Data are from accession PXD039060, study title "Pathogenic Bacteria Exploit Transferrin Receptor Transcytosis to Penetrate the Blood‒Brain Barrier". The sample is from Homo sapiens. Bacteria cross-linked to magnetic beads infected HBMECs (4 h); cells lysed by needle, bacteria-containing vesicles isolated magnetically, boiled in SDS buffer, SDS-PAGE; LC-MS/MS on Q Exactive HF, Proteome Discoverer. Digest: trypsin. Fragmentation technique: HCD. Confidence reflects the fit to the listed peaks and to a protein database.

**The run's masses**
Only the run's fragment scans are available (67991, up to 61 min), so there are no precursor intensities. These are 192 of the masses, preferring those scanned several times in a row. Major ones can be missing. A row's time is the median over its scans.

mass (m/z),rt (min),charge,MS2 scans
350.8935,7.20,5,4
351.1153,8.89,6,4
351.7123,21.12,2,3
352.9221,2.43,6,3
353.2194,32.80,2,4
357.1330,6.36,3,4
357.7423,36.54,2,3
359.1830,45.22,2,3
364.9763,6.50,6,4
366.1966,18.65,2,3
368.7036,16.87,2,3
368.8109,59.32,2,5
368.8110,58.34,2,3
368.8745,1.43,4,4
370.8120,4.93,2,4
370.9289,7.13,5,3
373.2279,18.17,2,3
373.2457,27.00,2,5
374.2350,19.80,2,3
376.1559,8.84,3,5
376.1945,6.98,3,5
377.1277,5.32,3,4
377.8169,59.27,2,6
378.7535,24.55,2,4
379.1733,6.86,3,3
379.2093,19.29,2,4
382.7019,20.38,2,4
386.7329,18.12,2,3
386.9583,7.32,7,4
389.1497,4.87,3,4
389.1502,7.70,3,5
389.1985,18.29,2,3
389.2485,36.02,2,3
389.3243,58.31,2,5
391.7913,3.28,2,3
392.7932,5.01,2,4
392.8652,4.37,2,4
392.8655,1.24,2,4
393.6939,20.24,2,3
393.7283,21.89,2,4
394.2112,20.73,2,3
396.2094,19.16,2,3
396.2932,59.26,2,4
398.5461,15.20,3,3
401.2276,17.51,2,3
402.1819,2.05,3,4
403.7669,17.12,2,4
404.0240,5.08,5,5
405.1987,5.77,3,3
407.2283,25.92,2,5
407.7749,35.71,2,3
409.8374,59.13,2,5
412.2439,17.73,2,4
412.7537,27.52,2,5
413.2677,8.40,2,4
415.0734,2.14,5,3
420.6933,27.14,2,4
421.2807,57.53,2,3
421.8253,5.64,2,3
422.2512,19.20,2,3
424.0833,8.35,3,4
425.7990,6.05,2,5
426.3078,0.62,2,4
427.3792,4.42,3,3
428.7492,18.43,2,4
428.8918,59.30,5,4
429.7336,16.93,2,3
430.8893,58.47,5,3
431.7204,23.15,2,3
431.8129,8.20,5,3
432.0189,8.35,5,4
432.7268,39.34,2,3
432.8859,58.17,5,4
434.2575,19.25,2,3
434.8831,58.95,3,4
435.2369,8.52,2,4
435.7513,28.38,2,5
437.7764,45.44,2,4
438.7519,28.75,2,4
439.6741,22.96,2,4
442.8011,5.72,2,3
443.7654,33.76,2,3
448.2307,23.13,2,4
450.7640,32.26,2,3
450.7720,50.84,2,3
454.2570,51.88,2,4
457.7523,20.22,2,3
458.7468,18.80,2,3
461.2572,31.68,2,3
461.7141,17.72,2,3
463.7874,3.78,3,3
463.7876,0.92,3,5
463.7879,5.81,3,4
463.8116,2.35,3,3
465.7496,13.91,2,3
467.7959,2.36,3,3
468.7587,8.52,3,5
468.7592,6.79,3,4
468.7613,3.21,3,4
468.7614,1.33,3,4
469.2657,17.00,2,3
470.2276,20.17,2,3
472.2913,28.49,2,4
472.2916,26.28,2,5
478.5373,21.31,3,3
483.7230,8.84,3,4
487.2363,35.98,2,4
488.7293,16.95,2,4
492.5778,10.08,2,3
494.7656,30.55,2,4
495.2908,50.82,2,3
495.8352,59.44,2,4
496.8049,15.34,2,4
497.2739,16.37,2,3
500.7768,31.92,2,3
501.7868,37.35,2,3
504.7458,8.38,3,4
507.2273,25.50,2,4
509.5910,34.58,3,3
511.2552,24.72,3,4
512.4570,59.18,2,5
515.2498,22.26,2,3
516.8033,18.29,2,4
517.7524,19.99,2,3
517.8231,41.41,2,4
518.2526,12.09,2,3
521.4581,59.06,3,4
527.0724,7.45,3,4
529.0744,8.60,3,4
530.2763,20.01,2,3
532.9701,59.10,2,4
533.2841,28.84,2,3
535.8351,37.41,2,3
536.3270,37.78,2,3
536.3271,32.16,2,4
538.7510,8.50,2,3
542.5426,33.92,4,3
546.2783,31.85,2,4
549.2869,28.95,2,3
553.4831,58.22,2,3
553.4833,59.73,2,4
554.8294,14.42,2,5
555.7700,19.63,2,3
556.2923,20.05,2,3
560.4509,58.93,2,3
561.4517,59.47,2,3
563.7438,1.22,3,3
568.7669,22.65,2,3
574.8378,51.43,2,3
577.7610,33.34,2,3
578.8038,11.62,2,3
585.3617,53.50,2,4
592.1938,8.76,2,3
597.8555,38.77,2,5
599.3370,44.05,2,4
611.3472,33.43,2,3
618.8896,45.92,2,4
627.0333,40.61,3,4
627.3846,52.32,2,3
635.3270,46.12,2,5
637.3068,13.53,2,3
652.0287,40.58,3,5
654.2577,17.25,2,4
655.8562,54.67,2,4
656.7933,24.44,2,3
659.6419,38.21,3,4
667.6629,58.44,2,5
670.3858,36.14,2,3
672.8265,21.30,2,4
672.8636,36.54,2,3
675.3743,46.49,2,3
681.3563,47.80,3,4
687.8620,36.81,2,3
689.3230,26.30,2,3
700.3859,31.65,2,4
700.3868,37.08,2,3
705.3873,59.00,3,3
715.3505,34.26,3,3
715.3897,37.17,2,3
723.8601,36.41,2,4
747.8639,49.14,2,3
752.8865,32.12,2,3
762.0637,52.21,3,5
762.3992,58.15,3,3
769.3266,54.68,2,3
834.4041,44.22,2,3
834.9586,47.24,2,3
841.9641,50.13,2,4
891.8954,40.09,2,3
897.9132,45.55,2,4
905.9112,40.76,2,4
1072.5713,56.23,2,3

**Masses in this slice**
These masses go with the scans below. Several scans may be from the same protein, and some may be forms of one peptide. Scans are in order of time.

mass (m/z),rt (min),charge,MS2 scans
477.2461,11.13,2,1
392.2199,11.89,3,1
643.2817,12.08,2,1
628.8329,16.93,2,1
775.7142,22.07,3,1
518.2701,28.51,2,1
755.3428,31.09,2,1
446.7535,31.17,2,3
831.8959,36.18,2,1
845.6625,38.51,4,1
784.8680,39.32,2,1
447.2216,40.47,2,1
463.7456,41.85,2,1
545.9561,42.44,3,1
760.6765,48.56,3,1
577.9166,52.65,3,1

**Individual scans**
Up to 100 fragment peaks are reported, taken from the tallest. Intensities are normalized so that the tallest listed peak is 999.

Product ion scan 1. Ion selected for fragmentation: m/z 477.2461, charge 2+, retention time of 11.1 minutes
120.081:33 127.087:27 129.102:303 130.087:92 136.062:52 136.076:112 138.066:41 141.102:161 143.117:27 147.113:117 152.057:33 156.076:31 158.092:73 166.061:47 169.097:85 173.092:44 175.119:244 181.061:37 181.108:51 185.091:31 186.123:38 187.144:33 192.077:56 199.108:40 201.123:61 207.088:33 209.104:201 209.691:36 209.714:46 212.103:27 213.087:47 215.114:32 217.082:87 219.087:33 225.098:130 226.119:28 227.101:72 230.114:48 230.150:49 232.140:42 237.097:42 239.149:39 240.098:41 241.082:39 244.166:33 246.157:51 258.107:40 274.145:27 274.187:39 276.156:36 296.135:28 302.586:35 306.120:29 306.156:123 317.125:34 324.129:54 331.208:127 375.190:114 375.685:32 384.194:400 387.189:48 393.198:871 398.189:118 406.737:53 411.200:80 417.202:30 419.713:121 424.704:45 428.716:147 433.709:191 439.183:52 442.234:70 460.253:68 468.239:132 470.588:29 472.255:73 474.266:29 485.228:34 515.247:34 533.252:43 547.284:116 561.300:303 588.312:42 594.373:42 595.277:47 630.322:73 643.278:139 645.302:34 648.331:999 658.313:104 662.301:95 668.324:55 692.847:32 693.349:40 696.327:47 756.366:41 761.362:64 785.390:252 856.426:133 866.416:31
Labelled peaks: 175.119 -> y1 +R, 232.140 -> y2 +G, 331.208 -> y3 +V, 460.253 -> y4 +E, 561.300 -> y5 +T, 648.331 -> y6 +S, 785.390 -> y7 +H, 393.198 -> y7++, 856.426 -> y8 +A, 428.716 -> y8++, 169.097 -> b2 +PA, 306.156 -> b3 +H, 158.092 -> y1-NH3, 215.114 -> y2-NH3, 630.322 -> y6-H2O, 384.194 -> y7-H2O++, 419.713 -> y8-H2O++, 761.362 -> b8-H2O, 141.102 -> a2, 468.239 -> precursor-H2O++, 181.108 -> internal AH-CO, 207.088 -> internal HS-H2O, 209.104 -> internal AH, 225.098 -> internal HS, 296.135 -> internal AHS, 387.189 -> internal TEVG
Match: PAHSTEVGR
How sure: confident

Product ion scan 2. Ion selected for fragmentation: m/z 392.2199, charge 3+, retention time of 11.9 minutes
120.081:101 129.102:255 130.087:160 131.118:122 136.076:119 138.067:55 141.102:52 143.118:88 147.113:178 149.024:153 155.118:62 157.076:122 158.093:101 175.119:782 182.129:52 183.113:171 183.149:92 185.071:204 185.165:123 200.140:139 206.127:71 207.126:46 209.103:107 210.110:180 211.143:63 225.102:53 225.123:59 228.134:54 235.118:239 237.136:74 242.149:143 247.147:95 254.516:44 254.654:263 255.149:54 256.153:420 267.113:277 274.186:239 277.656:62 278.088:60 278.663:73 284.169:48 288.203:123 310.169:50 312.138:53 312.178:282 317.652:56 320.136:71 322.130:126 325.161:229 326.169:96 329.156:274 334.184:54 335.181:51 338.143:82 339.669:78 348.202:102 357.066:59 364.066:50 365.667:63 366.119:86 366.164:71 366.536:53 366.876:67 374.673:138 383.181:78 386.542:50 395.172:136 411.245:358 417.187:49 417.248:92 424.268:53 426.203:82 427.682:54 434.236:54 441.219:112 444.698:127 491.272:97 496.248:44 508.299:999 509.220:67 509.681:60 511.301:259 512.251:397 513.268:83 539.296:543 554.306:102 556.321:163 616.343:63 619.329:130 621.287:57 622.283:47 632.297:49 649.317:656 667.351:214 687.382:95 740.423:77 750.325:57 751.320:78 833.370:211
Labelled peaks: 175.119 -> y1 +R, 274.186 -> y2 +V, 411.245 -> y3 +H, 206.127 -> y3++, 508.299 -> y4 +P, 254.654 -> y4++, 329.156 -> b3 +DGR, 539.296 -> b5 +PL, 667.351 -> b6 +Q, 334.184 -> b6++, 158.093 -> y1-NH3, 491.272 -> y4-NH3, 619.329 -> y5-NH3, 310.169 -> y5-NH3++, 511.301 -> a5, 386.542 -> precursor-NH3+++, 424.268 -> internal GRPL
Match: DGRPLQPHVR
How sure: confident

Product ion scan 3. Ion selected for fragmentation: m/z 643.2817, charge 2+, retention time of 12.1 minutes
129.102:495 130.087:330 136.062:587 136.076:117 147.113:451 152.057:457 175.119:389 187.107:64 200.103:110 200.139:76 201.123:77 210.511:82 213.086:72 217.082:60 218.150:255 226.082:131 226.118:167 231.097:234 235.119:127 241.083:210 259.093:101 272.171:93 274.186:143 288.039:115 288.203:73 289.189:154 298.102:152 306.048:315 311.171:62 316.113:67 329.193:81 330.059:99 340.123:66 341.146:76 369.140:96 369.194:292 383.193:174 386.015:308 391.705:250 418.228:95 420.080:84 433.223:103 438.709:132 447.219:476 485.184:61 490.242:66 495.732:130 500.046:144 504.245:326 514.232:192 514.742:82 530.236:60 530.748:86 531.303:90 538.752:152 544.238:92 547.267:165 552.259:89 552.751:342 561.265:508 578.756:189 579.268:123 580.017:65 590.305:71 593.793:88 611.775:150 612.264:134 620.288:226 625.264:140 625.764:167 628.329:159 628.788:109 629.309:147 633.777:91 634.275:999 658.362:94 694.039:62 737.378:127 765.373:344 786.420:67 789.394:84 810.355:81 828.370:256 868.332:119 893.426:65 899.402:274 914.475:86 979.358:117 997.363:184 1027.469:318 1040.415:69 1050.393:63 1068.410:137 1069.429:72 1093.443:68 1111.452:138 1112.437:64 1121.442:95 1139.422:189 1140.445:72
Labelled peaks: 147.113 -> y1 +K, 218.150 -> y2 +A, 289.189 -> y3 +A, 418.228 -> y4 +E, 828.370 -> y8, 899.402 -> y9 +A, 1027.469 -> y11 +GA, 514.232 -> y11++, 578.756 -> y12++ +E, 259.093 -> b2 +EE, 316.113 -> b3 +G, 868.332 -> b9, 997.363 -> b10 +E, 1068.410 -> b11 +A, 129.102 -> y1-H2O, 130.087 -> y1-NH3, 200.139 -> y2-H2O, 201.123 -> y2-NH3, 810.355 -> y8-H2O, 241.083 -> b2-H2O, 298.102 -> b3-H2O, 369.140 -> b4-H2O, 979.358 -> b10-H2O, 1050.393 -> b11-H2O, 1121.442 -> b12-H2O, 231.097 -> a2, 1040.415 -> a11, 634.275 -> precursor-H2O++, 200.103 -> internal GAA
Match: EEGAASTAEEAAK with a sodium ion in place of a proton (+21.982 Da) (unlocalised)
How sure: fairly confident

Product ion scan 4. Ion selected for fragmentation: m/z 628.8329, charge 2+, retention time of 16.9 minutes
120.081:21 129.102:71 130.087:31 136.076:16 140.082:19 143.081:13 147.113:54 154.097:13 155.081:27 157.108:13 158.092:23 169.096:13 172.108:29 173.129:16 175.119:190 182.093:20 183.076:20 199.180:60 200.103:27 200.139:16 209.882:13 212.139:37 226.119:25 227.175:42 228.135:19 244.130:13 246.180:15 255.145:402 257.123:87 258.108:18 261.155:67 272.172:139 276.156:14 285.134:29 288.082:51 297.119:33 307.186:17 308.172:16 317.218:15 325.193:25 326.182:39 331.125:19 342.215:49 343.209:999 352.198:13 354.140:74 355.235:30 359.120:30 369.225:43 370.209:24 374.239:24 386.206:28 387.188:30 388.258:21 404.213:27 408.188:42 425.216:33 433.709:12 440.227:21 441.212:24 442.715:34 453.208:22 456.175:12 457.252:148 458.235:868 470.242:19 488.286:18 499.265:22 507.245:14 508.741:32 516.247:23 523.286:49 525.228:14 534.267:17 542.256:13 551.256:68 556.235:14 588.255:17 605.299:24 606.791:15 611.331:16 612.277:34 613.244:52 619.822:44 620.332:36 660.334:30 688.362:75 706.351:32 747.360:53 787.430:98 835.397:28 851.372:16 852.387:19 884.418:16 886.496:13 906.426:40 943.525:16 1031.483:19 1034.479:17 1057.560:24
Labelled peaks: 147.113 -> y1 +K, 246.180 -> y2 +V, 317.218 -> y3 +A, 388.258 -> y4 +A, 688.362 -> y7 +GNE, 787.430 -> y8 +V, 886.496 -> y9 +V, 943.525 -> y10 +G, 1057.560 -> y11 +N, 200.103 -> b2 +QA, 470.242 -> b5 +NGV, 129.102 -> y1-H2O, 130.087 -> y1-NH3, 182.093 -> b2-H2O, 183.076 -> b2-NH3, 297.119 -> b3-NH3, 354.140 -> b4-NH3, 453.208 -> b5-NH3, 852.387 -> b9-NH3, 172.108 -> a2, 619.822 -> precursor-H2O++
Match: QANGVVGNEAAVK
How sure: fairly confident

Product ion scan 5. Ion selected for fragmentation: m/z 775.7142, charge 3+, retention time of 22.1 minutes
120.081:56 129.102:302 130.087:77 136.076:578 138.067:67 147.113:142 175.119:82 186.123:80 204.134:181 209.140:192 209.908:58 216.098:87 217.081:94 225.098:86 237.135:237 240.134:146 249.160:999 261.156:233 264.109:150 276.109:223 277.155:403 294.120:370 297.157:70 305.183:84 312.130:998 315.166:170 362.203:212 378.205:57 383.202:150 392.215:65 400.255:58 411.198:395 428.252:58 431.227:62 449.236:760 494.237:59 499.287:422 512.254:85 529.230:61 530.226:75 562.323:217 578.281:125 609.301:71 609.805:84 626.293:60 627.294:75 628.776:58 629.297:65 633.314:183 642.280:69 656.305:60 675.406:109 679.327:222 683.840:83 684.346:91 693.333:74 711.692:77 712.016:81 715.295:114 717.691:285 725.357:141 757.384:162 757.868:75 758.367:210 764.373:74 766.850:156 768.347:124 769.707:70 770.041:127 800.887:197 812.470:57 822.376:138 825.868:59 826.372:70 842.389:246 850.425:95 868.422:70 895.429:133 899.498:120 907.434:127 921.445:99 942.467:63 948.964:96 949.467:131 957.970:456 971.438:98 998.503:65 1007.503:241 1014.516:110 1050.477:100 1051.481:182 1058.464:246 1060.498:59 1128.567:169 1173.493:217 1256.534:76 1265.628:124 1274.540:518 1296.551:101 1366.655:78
Labelled peaks: 147.113 -> y1 +K, 204.134 -> y2 +G, 261.156 -> y3 +G, 362.203 -> y4 +T, 449.236 -> y5 +S, 562.323 -> y6 +I, 675.406 -> y7 +L, 812.470 -> y8 +H, 899.498 -> y9 +S, 1014.516 -> y10 +D, 1128.567 -> y11 +N, 1265.628 -> y12 +H, 633.314 -> y12++, 1366.655 -> y13 +T, 683.840 -> y13++, 757.384 -> y14++ +F, 800.887 -> y15++ +S, 850.425 -> y16++ +V, 907.434 -> y17++ +N, 957.970 -> y18++ +T, 1007.503 -> y19++ +V, 717.691 -> y20+++ +H, 312.130 -> b3 +SSH, 411.198 -> b4 +V, 512.254 -> b5 +T, 626.293 -> b6 +N, 725.357 -> b7 +V, 1060.498 -> b10 +SFT, 656.305 -> b12++ +HN, 825.868 -> b15++ +DSH, 129.102 -> y1-H2O, 130.087 -> y1-NH3, 186.123 -> y2-H2O, 431.227 -> y5-H2O, 948.964 -> y18-H2O++, 949.467 -> y18-NH3++, 998.503 -> y19-H2O++, 294.120 -> b3-H2O, 494.237 -> b5-H2O, 383.202 -> a4, 769.707 -> precursor-H2O+++, 770.041 -> precursor-NH3+++, 209.140 -> internal HV-CO, 216.098 -> internal TN, 225.098 -> internal SH, 237.135 -> internal HV, 297.157 -> internal VTN-H2O, 315.166 -> internal VTN, 120.081 -> imm(F), 684.346 -> y13++ M+1, 826.372 -> b15++ M+1
Match: SSHVTNVSFTHNDSHLISTGGK
How sure: confident

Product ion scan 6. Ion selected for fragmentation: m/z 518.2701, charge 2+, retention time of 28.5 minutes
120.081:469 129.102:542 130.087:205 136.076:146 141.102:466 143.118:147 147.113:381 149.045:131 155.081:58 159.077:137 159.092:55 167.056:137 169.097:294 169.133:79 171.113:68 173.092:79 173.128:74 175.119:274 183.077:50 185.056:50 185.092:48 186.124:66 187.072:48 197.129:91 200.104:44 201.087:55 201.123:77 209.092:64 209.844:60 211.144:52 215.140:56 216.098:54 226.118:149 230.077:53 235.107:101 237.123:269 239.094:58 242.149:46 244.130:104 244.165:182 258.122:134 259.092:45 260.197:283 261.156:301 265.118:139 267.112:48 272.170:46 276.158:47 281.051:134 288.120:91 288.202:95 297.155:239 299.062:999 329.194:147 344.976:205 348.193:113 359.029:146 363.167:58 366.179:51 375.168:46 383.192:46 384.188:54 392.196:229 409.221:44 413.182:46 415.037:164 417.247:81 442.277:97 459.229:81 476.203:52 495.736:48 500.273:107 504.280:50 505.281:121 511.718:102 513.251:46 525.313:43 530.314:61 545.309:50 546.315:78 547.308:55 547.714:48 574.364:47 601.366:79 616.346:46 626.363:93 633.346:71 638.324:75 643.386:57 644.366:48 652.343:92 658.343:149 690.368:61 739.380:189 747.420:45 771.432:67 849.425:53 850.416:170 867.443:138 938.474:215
Labelled peaks: 147.113 -> y1 +K, 261.156 -> y2 +N, 392.196 -> y3 +M, 505.281 -> y4 +L, 652.343 -> y5 +F, 739.380 -> y6 +S, 867.443 -> y7 +Q, 938.474 -> y8 +A, 169.097 -> b2 +PA, 297.155 -> b3 +Q, 384.188 -> b4 +S, 129.102 -> y1-H2O, 130.087 -> y1-NH3, 244.130 -> y2-NH3, 375.168 -> y3-NH3, 849.425 -> y7-H2O, 850.416 -> y7-NH3, 366.179 -> b4-H2O, 513.251 -> b5-H2O, 141.102 -> a2, 348.193 -> internal SFL, 363.167 -> internal QSF, 120.081 -> imm(F)
Match: PAQSFLMNK
How sure: confident

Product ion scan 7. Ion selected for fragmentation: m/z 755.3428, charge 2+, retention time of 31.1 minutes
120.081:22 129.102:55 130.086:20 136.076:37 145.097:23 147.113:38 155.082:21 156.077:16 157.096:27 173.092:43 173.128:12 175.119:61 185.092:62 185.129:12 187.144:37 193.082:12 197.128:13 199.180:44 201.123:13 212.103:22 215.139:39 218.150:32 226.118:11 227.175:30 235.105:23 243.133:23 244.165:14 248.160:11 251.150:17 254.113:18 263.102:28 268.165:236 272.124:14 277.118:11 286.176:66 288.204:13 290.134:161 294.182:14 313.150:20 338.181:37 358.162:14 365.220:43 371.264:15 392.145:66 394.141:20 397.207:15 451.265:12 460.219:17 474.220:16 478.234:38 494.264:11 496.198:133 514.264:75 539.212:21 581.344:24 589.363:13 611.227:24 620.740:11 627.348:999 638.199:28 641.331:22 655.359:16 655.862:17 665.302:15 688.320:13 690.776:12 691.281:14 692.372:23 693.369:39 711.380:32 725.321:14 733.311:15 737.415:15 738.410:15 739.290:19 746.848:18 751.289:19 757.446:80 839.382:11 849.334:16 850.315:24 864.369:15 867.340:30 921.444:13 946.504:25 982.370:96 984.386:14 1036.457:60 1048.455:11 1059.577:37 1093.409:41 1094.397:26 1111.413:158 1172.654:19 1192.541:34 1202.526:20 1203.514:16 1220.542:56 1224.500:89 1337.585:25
Labelled peaks: 193.082 -> y2 +SS, 290.134 -> y3 +P, 474.220 -> y5 +PS, 611.227 -> y6 +D[+21.9819], 739.290 -> y7 +Q, 867.340 -> y8 +Q, 982.370 -> y9 +D, 1111.413 -> y10 +E, 1224.500 -> y11 +L, 1337.585 -> y12 +L, 173.092 -> b2 +AT, 286.176 -> b3 +L, 1036.457 -> b9, 1220.542 -> b11 +PS, 272.124 -> y3-H2O, 849.334 -> y8-H2O, 850.315 -> y8-NH3, 1093.409 -> y10-H2O, 1094.397 -> y10-NH3, 155.082 -> b2-H2O, 268.165 -> b3-H2O, 1202.526 -> b11-H2O, 1203.514 -> b11-NH3, 145.097 -> a2, 1192.541 -> a11, 358.162 -> internal LED
Match: ATLLEDQQDPSPSS with a sodium ion in place of a proton (+21.982 Da) (unlocalised)
How sure: fairly confident

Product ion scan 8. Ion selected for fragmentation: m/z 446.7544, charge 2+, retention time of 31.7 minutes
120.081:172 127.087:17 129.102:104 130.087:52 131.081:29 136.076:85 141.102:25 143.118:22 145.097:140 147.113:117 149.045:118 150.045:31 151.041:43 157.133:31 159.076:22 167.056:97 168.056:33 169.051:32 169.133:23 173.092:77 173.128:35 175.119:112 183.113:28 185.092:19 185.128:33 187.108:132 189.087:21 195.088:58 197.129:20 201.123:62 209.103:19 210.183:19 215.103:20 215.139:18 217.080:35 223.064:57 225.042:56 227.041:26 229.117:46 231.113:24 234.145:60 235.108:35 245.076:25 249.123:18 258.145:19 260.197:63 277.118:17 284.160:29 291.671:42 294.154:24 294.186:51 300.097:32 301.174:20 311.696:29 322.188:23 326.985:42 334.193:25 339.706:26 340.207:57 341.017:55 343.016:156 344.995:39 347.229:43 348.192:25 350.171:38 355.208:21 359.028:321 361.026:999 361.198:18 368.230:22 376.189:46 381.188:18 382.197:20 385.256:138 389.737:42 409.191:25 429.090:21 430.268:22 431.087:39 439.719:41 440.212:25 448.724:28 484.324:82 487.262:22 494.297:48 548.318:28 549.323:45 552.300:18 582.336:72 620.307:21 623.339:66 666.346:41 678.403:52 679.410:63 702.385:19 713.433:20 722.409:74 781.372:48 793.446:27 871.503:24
Labelled peaks: 175.119 -> y1 +R, 385.256 -> y3 +PI, 484.324 -> y4 +V, 678.403 -> y6 +GH, 339.706 -> y6++, 215.103 -> b2 +DV, 368.230 -> y3-NH3, 294.154 -> b6-H2O++, 187.108 -> a2
Match: DVGHVPIR
How sure: doubtful

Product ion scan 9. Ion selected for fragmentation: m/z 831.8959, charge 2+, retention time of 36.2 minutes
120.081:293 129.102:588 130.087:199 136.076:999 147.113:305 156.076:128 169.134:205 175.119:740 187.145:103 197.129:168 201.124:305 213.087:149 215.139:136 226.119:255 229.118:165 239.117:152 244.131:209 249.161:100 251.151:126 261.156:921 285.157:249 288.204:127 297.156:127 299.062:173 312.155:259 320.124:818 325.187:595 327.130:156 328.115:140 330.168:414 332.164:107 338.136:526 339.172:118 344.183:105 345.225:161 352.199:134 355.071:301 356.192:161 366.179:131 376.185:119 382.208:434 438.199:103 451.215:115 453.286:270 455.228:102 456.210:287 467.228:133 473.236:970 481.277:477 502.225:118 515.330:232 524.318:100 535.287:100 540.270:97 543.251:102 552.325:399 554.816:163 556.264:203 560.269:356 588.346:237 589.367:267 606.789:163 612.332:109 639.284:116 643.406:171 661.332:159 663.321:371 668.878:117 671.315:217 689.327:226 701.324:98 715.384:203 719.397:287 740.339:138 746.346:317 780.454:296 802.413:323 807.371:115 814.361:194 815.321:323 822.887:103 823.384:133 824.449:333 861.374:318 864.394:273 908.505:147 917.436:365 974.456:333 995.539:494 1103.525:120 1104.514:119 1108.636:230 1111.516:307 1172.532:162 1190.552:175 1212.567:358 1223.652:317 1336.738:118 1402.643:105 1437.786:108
Labelled peaks: 147.113 -> y1 +K, 261.156 -> y2 +N, 376.185 -> y3 +D, 473.236 -> y4 +P, 560.269 -> y5 +S, 746.346 -> y6 +W, 861.374 -> y7 +D, 974.456 -> y8 +L, 1111.516 -> y9 +H, 556.264 -> y9++, 1212.567 -> y10 +T, 606.789 -> y10++, 663.321 -> y11++ +I, 338.136 -> b3 +SSY, 451.215 -> b4 +I, 689.327 -> b6 +TH, 802.413 -> b7 +L, 917.436 -> b8 +D, 1103.525 -> b9 +W, 1190.552 -> b10 +S, 1402.643 -> b12 +PD, 129.102 -> y1-H2O, 130.087 -> y1-NH3, 244.131 -> y2-NH3, 455.228 -> y4-H2O, 456.210 -> y4-NH3, 320.124 -> b3-H2O, 671.315 -> b6-H2O, 1172.532 -> b10-H2O, 661.332 -> a6, 822.887 -> precursor-H2O++, 823.384 -> precursor-NH3++, 187.145 -> internal IT-CO, 197.129 -> internal IT-H2O, 201.124 -> internal LD-CO, 213.087 -> internal PD, 215.139 -> internal IT, 229.118 -> internal LD, 251.151 -> internal HL, 327.130 -> internal PDN, 352.199 -> internal ITH, 366.179 -> internal HLD, 467.228 -> internal THLD, 136.076 -> imm(Y)
Match: SSYITHLDWSPDNK
How sure: confident

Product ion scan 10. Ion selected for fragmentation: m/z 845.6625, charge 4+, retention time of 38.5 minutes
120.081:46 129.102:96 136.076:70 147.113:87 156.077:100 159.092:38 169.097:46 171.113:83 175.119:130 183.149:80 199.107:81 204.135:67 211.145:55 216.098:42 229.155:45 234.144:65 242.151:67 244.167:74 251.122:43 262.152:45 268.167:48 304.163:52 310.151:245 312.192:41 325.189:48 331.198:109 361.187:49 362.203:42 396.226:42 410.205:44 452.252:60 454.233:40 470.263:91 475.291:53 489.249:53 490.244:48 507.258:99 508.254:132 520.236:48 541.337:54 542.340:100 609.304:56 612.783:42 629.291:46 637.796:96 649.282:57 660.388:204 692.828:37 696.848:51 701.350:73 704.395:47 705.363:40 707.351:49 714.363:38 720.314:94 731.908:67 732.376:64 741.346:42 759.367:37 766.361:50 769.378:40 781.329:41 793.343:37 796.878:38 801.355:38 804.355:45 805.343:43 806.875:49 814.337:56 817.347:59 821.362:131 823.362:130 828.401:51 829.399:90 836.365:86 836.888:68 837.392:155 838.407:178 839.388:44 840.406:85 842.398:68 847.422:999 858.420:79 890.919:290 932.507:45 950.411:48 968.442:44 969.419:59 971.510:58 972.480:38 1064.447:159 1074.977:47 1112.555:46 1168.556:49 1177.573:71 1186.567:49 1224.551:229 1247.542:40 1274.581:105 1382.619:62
Labelled peaks: 175.119 -> y1 +R, 262.152 -> y2 +S, 520.236 -> y4 +EE, 649.282 -> y5 +E, 720.314 -> y6 +A, 821.362 -> y7 +T, 950.411 -> y8 +E, 1064.447 -> y9 +N, 1274.581 -> y11 +PL, 637.796 -> y11++, 842.398 -> y15++, 890.919 -> y16++ +P, 169.097 -> b2 +AP, 268.167 -> b3 +V, 858.420 -> b9, 971.510 -> b10 +I, 629.291 -> y11-NH3++, 692.828 -> y12-H2O++, 741.346 -> b8-H2O, 840.406 -> b9-H2O, 325.189 -> internal PLN, 410.205 -> internal PPSQ, 454.233 -> internal PLNE, 507.258 -> internal PPPSQ
Match: APVSSTESVIQSNTPTPPPSQPLNETAEEESR
How sure: confident

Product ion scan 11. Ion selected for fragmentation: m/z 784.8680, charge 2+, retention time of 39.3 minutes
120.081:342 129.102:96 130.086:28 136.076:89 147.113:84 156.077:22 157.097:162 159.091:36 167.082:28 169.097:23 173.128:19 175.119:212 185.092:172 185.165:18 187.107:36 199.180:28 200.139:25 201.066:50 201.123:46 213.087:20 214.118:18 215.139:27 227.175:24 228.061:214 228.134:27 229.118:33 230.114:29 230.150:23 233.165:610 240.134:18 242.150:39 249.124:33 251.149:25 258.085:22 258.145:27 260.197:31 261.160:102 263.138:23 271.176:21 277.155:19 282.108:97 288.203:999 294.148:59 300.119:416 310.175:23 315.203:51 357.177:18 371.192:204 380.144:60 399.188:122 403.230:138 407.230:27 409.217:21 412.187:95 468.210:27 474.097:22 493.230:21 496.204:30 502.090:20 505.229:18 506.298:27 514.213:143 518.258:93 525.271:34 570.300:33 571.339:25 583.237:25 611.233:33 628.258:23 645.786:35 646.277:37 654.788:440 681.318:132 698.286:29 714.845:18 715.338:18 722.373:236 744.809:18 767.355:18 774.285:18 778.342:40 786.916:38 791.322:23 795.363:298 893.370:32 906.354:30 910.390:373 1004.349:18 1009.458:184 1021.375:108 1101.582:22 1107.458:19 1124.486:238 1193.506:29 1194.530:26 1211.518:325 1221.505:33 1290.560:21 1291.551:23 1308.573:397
Labelled peaks: 175.119 -> y1 +R, 288.203 -> y2 +I, 403.230 -> y3 +D, 518.258 -> y4 +D, 681.318 -> y5 +Y, 795.363 -> y6 +N, 910.390 -> y7 +D, 1009.458 -> y8 +V, 505.229 -> y8++, 1124.486 -> y9 +D, 1211.518 -> y10 +S, 1308.573 -> y11 +P, 654.788 -> y11++, 261.160 -> b2 +FI, 271.176 -> y2-NH3, 778.342 -> y6-NH3, 893.370 -> y7-NH3, 1107.458 -> y9-NH3, 1193.506 -> y10-H2O, 1290.560 -> y11-H2O, 1291.551 -> y11-NH3, 645.786 -> y11-H2O++, 646.277 -> y11-NH3++, 233.165 -> a2, 157.097 -> internal PS-CO, 167.082 -> internal PS-H2O, 185.092 -> internal PS, 201.123 -> internal DI-CO, 229.118 -> internal DI, 282.108 -> internal PSD-H2O, 300.119 -> internal PSD, 399.188 -> internal PSDV, 514.213 -> internal PSDVD, 628.258 -> internal PSDVDN, 120.081 -> imm(F), 136.076 -> imm(Y)
Match: FIPSDVDNYDDIR
How sure: confident

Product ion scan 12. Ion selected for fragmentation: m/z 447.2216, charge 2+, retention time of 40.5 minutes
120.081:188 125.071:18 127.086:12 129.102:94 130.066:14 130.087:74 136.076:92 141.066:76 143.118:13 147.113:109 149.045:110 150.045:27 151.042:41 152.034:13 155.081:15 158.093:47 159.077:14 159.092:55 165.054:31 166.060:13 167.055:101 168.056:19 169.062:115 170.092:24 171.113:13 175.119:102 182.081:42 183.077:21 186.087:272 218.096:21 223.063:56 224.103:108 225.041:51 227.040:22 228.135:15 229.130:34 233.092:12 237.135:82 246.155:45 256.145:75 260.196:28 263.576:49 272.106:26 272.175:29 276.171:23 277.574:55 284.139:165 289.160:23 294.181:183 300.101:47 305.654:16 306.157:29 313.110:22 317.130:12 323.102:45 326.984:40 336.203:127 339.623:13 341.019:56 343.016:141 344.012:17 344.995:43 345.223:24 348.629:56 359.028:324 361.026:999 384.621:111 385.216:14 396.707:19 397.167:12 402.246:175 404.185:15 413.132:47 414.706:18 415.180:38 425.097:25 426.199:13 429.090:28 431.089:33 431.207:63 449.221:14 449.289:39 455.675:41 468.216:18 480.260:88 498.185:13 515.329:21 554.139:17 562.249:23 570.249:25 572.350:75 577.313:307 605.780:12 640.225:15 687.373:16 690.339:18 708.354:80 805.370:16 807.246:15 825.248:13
Labelled peaks: 147.113 -> y1 +K, 294.181 -> y2 +F, 480.260 -> y3 +W, 577.313 -> y4 +P, 289.160 -> y4++, 708.354 -> y5 +M, 186.087 -> b2 +AN, 317.130 -> b3 +M, 129.102 -> y1-H2O, 130.087 -> y1-NH3, 276.171 -> y2-H2O, 805.370 -> y6-NH3, 169.062 -> b2-NH3, 300.101 -> b3-NH3, 158.093 -> a2, 415.180 -> internal MPW, 431.207 -> internal PWF, 562.249 -> internal MPWF, 120.081 -> imm(F), 159.092 -> imm(W)
Match: ANMPWFK
How sure: confident

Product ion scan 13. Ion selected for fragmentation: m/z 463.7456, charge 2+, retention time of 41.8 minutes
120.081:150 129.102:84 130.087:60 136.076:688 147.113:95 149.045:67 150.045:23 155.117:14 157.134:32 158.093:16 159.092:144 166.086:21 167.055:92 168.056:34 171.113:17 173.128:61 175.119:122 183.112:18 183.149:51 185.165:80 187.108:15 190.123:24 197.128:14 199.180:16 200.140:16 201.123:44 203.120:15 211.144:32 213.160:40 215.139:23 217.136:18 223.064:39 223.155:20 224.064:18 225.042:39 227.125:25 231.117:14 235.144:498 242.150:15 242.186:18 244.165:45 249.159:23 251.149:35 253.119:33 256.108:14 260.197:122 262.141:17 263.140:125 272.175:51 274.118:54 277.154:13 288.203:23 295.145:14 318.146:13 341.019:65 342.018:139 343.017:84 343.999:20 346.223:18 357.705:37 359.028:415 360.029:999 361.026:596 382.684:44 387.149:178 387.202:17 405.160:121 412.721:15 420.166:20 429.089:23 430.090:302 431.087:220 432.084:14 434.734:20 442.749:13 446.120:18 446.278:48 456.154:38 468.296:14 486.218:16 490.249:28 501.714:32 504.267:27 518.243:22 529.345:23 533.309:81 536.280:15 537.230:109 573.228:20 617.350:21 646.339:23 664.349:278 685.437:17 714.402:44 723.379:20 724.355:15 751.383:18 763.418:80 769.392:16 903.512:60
Labelled peaks: 147.113 -> y1 +K, 260.197 -> y2 +I, 446.278 -> y3 +W, 533.309 -> y4 +S, 664.349 -> y5 +M, 763.418 -> y6 +V, 263.140 -> b2 +YV, 129.102 -> y1-H2O, 130.087 -> y1-NH3, 242.186 -> y2-H2O, 646.339 -> y5-H2O, 235.144 -> a2, 387.149 -> internal MSW-H2O, 387.202 -> internal SWI, 405.160 -> internal MSW, 518.243 -> internal MSWI, 136.076 -> imm(Y), 159.092 -> imm(W)
Match: YVMSWIK
How sure: fairly confident

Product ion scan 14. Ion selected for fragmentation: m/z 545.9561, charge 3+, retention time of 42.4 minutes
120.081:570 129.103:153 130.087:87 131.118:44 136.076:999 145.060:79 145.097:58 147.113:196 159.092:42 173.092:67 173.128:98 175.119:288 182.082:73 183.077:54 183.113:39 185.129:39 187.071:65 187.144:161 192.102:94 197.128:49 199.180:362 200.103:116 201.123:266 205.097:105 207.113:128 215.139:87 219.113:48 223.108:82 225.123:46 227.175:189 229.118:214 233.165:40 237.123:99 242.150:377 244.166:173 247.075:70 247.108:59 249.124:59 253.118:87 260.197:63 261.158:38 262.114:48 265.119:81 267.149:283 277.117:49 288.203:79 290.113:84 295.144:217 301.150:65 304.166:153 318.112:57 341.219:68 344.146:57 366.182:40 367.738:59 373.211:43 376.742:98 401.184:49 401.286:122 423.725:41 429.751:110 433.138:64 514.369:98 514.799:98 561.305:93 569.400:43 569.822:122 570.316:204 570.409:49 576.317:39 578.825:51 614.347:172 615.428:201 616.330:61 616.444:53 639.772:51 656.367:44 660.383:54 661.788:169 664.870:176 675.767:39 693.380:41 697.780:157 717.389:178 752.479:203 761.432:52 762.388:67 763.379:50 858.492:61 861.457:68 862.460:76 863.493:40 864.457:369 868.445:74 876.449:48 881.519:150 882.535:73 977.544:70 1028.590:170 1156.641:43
Labelled peaks: 175.119 -> y1 +R, 288.203 -> y2 +L, 401.286 -> y3 +L, 514.369 -> y4 +I, 615.428 -> y5 +T, 752.479 -> y6 +H, 376.742 -> y6++, 881.519 -> y7 +E, 1028.590 -> y8 +F, 514.799 -> y8++, 1156.641 -> y9 +Q, 578.825 -> y9++, 614.347 -> y10++ +A, 664.870 -> y11++ +T, 145.060 -> b2 +GS, 367.738 -> y6-H2O++, 569.822 -> y9-H2O++, 570.316 -> y9-NH3++, 290.113 -> b3-H2O, 301.150 -> internal TAQ, 120.081 -> imm(F), 136.076 -> imm(Y)
Match: GSYTAQFEHTILLR
How sure: confident

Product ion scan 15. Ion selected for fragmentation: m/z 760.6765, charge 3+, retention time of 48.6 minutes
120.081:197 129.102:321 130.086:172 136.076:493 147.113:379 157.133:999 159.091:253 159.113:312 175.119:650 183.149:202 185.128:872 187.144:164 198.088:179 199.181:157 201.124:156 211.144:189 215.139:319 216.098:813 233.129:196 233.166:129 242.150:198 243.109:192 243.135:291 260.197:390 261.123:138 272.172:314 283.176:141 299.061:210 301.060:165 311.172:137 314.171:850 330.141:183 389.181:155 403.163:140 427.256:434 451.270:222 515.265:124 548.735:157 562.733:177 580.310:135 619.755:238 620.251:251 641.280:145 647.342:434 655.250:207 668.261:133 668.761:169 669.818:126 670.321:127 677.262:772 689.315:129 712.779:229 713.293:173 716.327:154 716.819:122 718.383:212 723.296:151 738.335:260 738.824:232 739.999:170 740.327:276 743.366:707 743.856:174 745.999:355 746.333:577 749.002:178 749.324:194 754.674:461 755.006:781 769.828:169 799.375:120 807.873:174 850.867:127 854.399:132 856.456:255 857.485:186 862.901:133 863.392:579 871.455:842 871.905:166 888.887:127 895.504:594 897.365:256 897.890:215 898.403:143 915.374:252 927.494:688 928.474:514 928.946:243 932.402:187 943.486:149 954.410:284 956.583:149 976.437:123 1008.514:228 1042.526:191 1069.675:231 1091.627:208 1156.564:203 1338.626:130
Labelled peaks: none made
Match: no reliable match
Some peaks fit a peptide that may have been co-isolated: AIELLQEFSDQHPENAAEIK, 3+, precursor 761.38. Ions: 147.113 -> y1, 185.128 -> b2, 260.197 -> y2, 314.171 -> b3, 427.256 -> b4, 871.455 -> y8, 1008.514 -> y9, 1338.626 -> y12

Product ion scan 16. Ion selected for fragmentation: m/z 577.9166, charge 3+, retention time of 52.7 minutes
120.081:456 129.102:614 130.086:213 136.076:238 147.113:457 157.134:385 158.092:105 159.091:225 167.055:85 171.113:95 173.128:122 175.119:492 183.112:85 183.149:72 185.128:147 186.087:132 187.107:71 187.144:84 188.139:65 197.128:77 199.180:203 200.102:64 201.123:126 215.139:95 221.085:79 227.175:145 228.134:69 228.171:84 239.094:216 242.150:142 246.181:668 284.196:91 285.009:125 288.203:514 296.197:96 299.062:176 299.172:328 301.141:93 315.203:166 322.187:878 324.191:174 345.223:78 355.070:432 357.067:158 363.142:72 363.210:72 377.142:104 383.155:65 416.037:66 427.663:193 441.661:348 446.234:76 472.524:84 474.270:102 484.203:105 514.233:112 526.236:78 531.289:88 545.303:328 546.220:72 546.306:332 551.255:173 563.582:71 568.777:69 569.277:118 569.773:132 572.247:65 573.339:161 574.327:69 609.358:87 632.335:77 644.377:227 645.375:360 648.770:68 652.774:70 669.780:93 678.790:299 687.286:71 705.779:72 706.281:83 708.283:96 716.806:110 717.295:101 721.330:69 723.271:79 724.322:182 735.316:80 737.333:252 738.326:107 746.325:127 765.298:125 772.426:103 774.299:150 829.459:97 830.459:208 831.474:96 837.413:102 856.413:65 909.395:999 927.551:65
Labelled peaks: 175.119 -> y1 +R, 322.187 -> y2 +F, 551.255 -> y4 +ND, 737.333 -> y5 +W, 652.774 -> y10++, 716.806 -> y11++ +Q, 774.299 -> y12++ +D, 185.128 -> b2 +AL, 158.092 -> y1-NH3, 708.283 -> y11-NH3++, 765.298 -> y12-H2O++, 157.134 -> a2, 572.247 -> precursor-NH3+++, 377.142 -> internal NDF, 120.081 -> imm(F), 159.091 -> imm(W)
Match: ALDQASEEIWNDFR plus a calcium ion in place of two protons (+37.947 Da), site not determined
How sure: fairly confident

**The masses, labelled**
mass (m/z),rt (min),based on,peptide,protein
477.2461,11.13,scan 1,PAHSTEVGR,LRRFIP1
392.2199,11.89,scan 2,DGRPLQPHVR,EML4
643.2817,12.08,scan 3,"EEGAASTAEEAAK and a sodium ion in place of a proton (+21.982 Da), position not fixed by the fragments",METAP2
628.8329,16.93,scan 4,QANGVVGNEAAVK,SEC63
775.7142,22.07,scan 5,SSHVTNVSFTHNDSHLISTGGK,EML4
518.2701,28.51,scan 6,PAQSFLMNK,EIF4G2
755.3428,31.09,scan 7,"ATLLEDQQDPSPSS, carrying a sodium ion in place of a proton (+21.982 Da) at an undetermined site",EML4
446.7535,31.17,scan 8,DVGHVPIR (only a guess),"METAP2, if the peptide is right"
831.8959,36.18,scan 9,SSYITHLDWSPDNK,EML4
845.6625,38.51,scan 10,APVSSTESVIQSNTPTPPPSQPLNETAEEESR,EML4
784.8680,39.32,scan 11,FIPSDVDNYDDIR,EML4
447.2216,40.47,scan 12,ANMPWFK,EEF1A1 (or a close relative)
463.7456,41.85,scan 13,YVMSWIK,METAP2
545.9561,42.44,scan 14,GSYTAQFEHTILLR,METAP2
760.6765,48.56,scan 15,unknown,-
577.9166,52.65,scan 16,ALDQASEEIWNDFR with a calcium ion in place of two protons (+37.947 Da); the site is not settled,METAP2

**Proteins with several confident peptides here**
- Scans 2, 5, 7, 9, 10 and 11: 6 peptides of Echinoderm microtubule-associated protein-like 4 (EML4, Q9HC35). These scans cover residues 239-251, 335-344, 721-734, 834-855, 884-915 and 968-981 of its 981 residues.
- Scans 3, 13, 14 and 16: 4 peptides of Methionine aminopeptidase 2 (METAP2, P50579). These scans cover residues 24-36, 157-170, 182-188 and 452-465 of its 478 residues. Scan 8 may belong here too.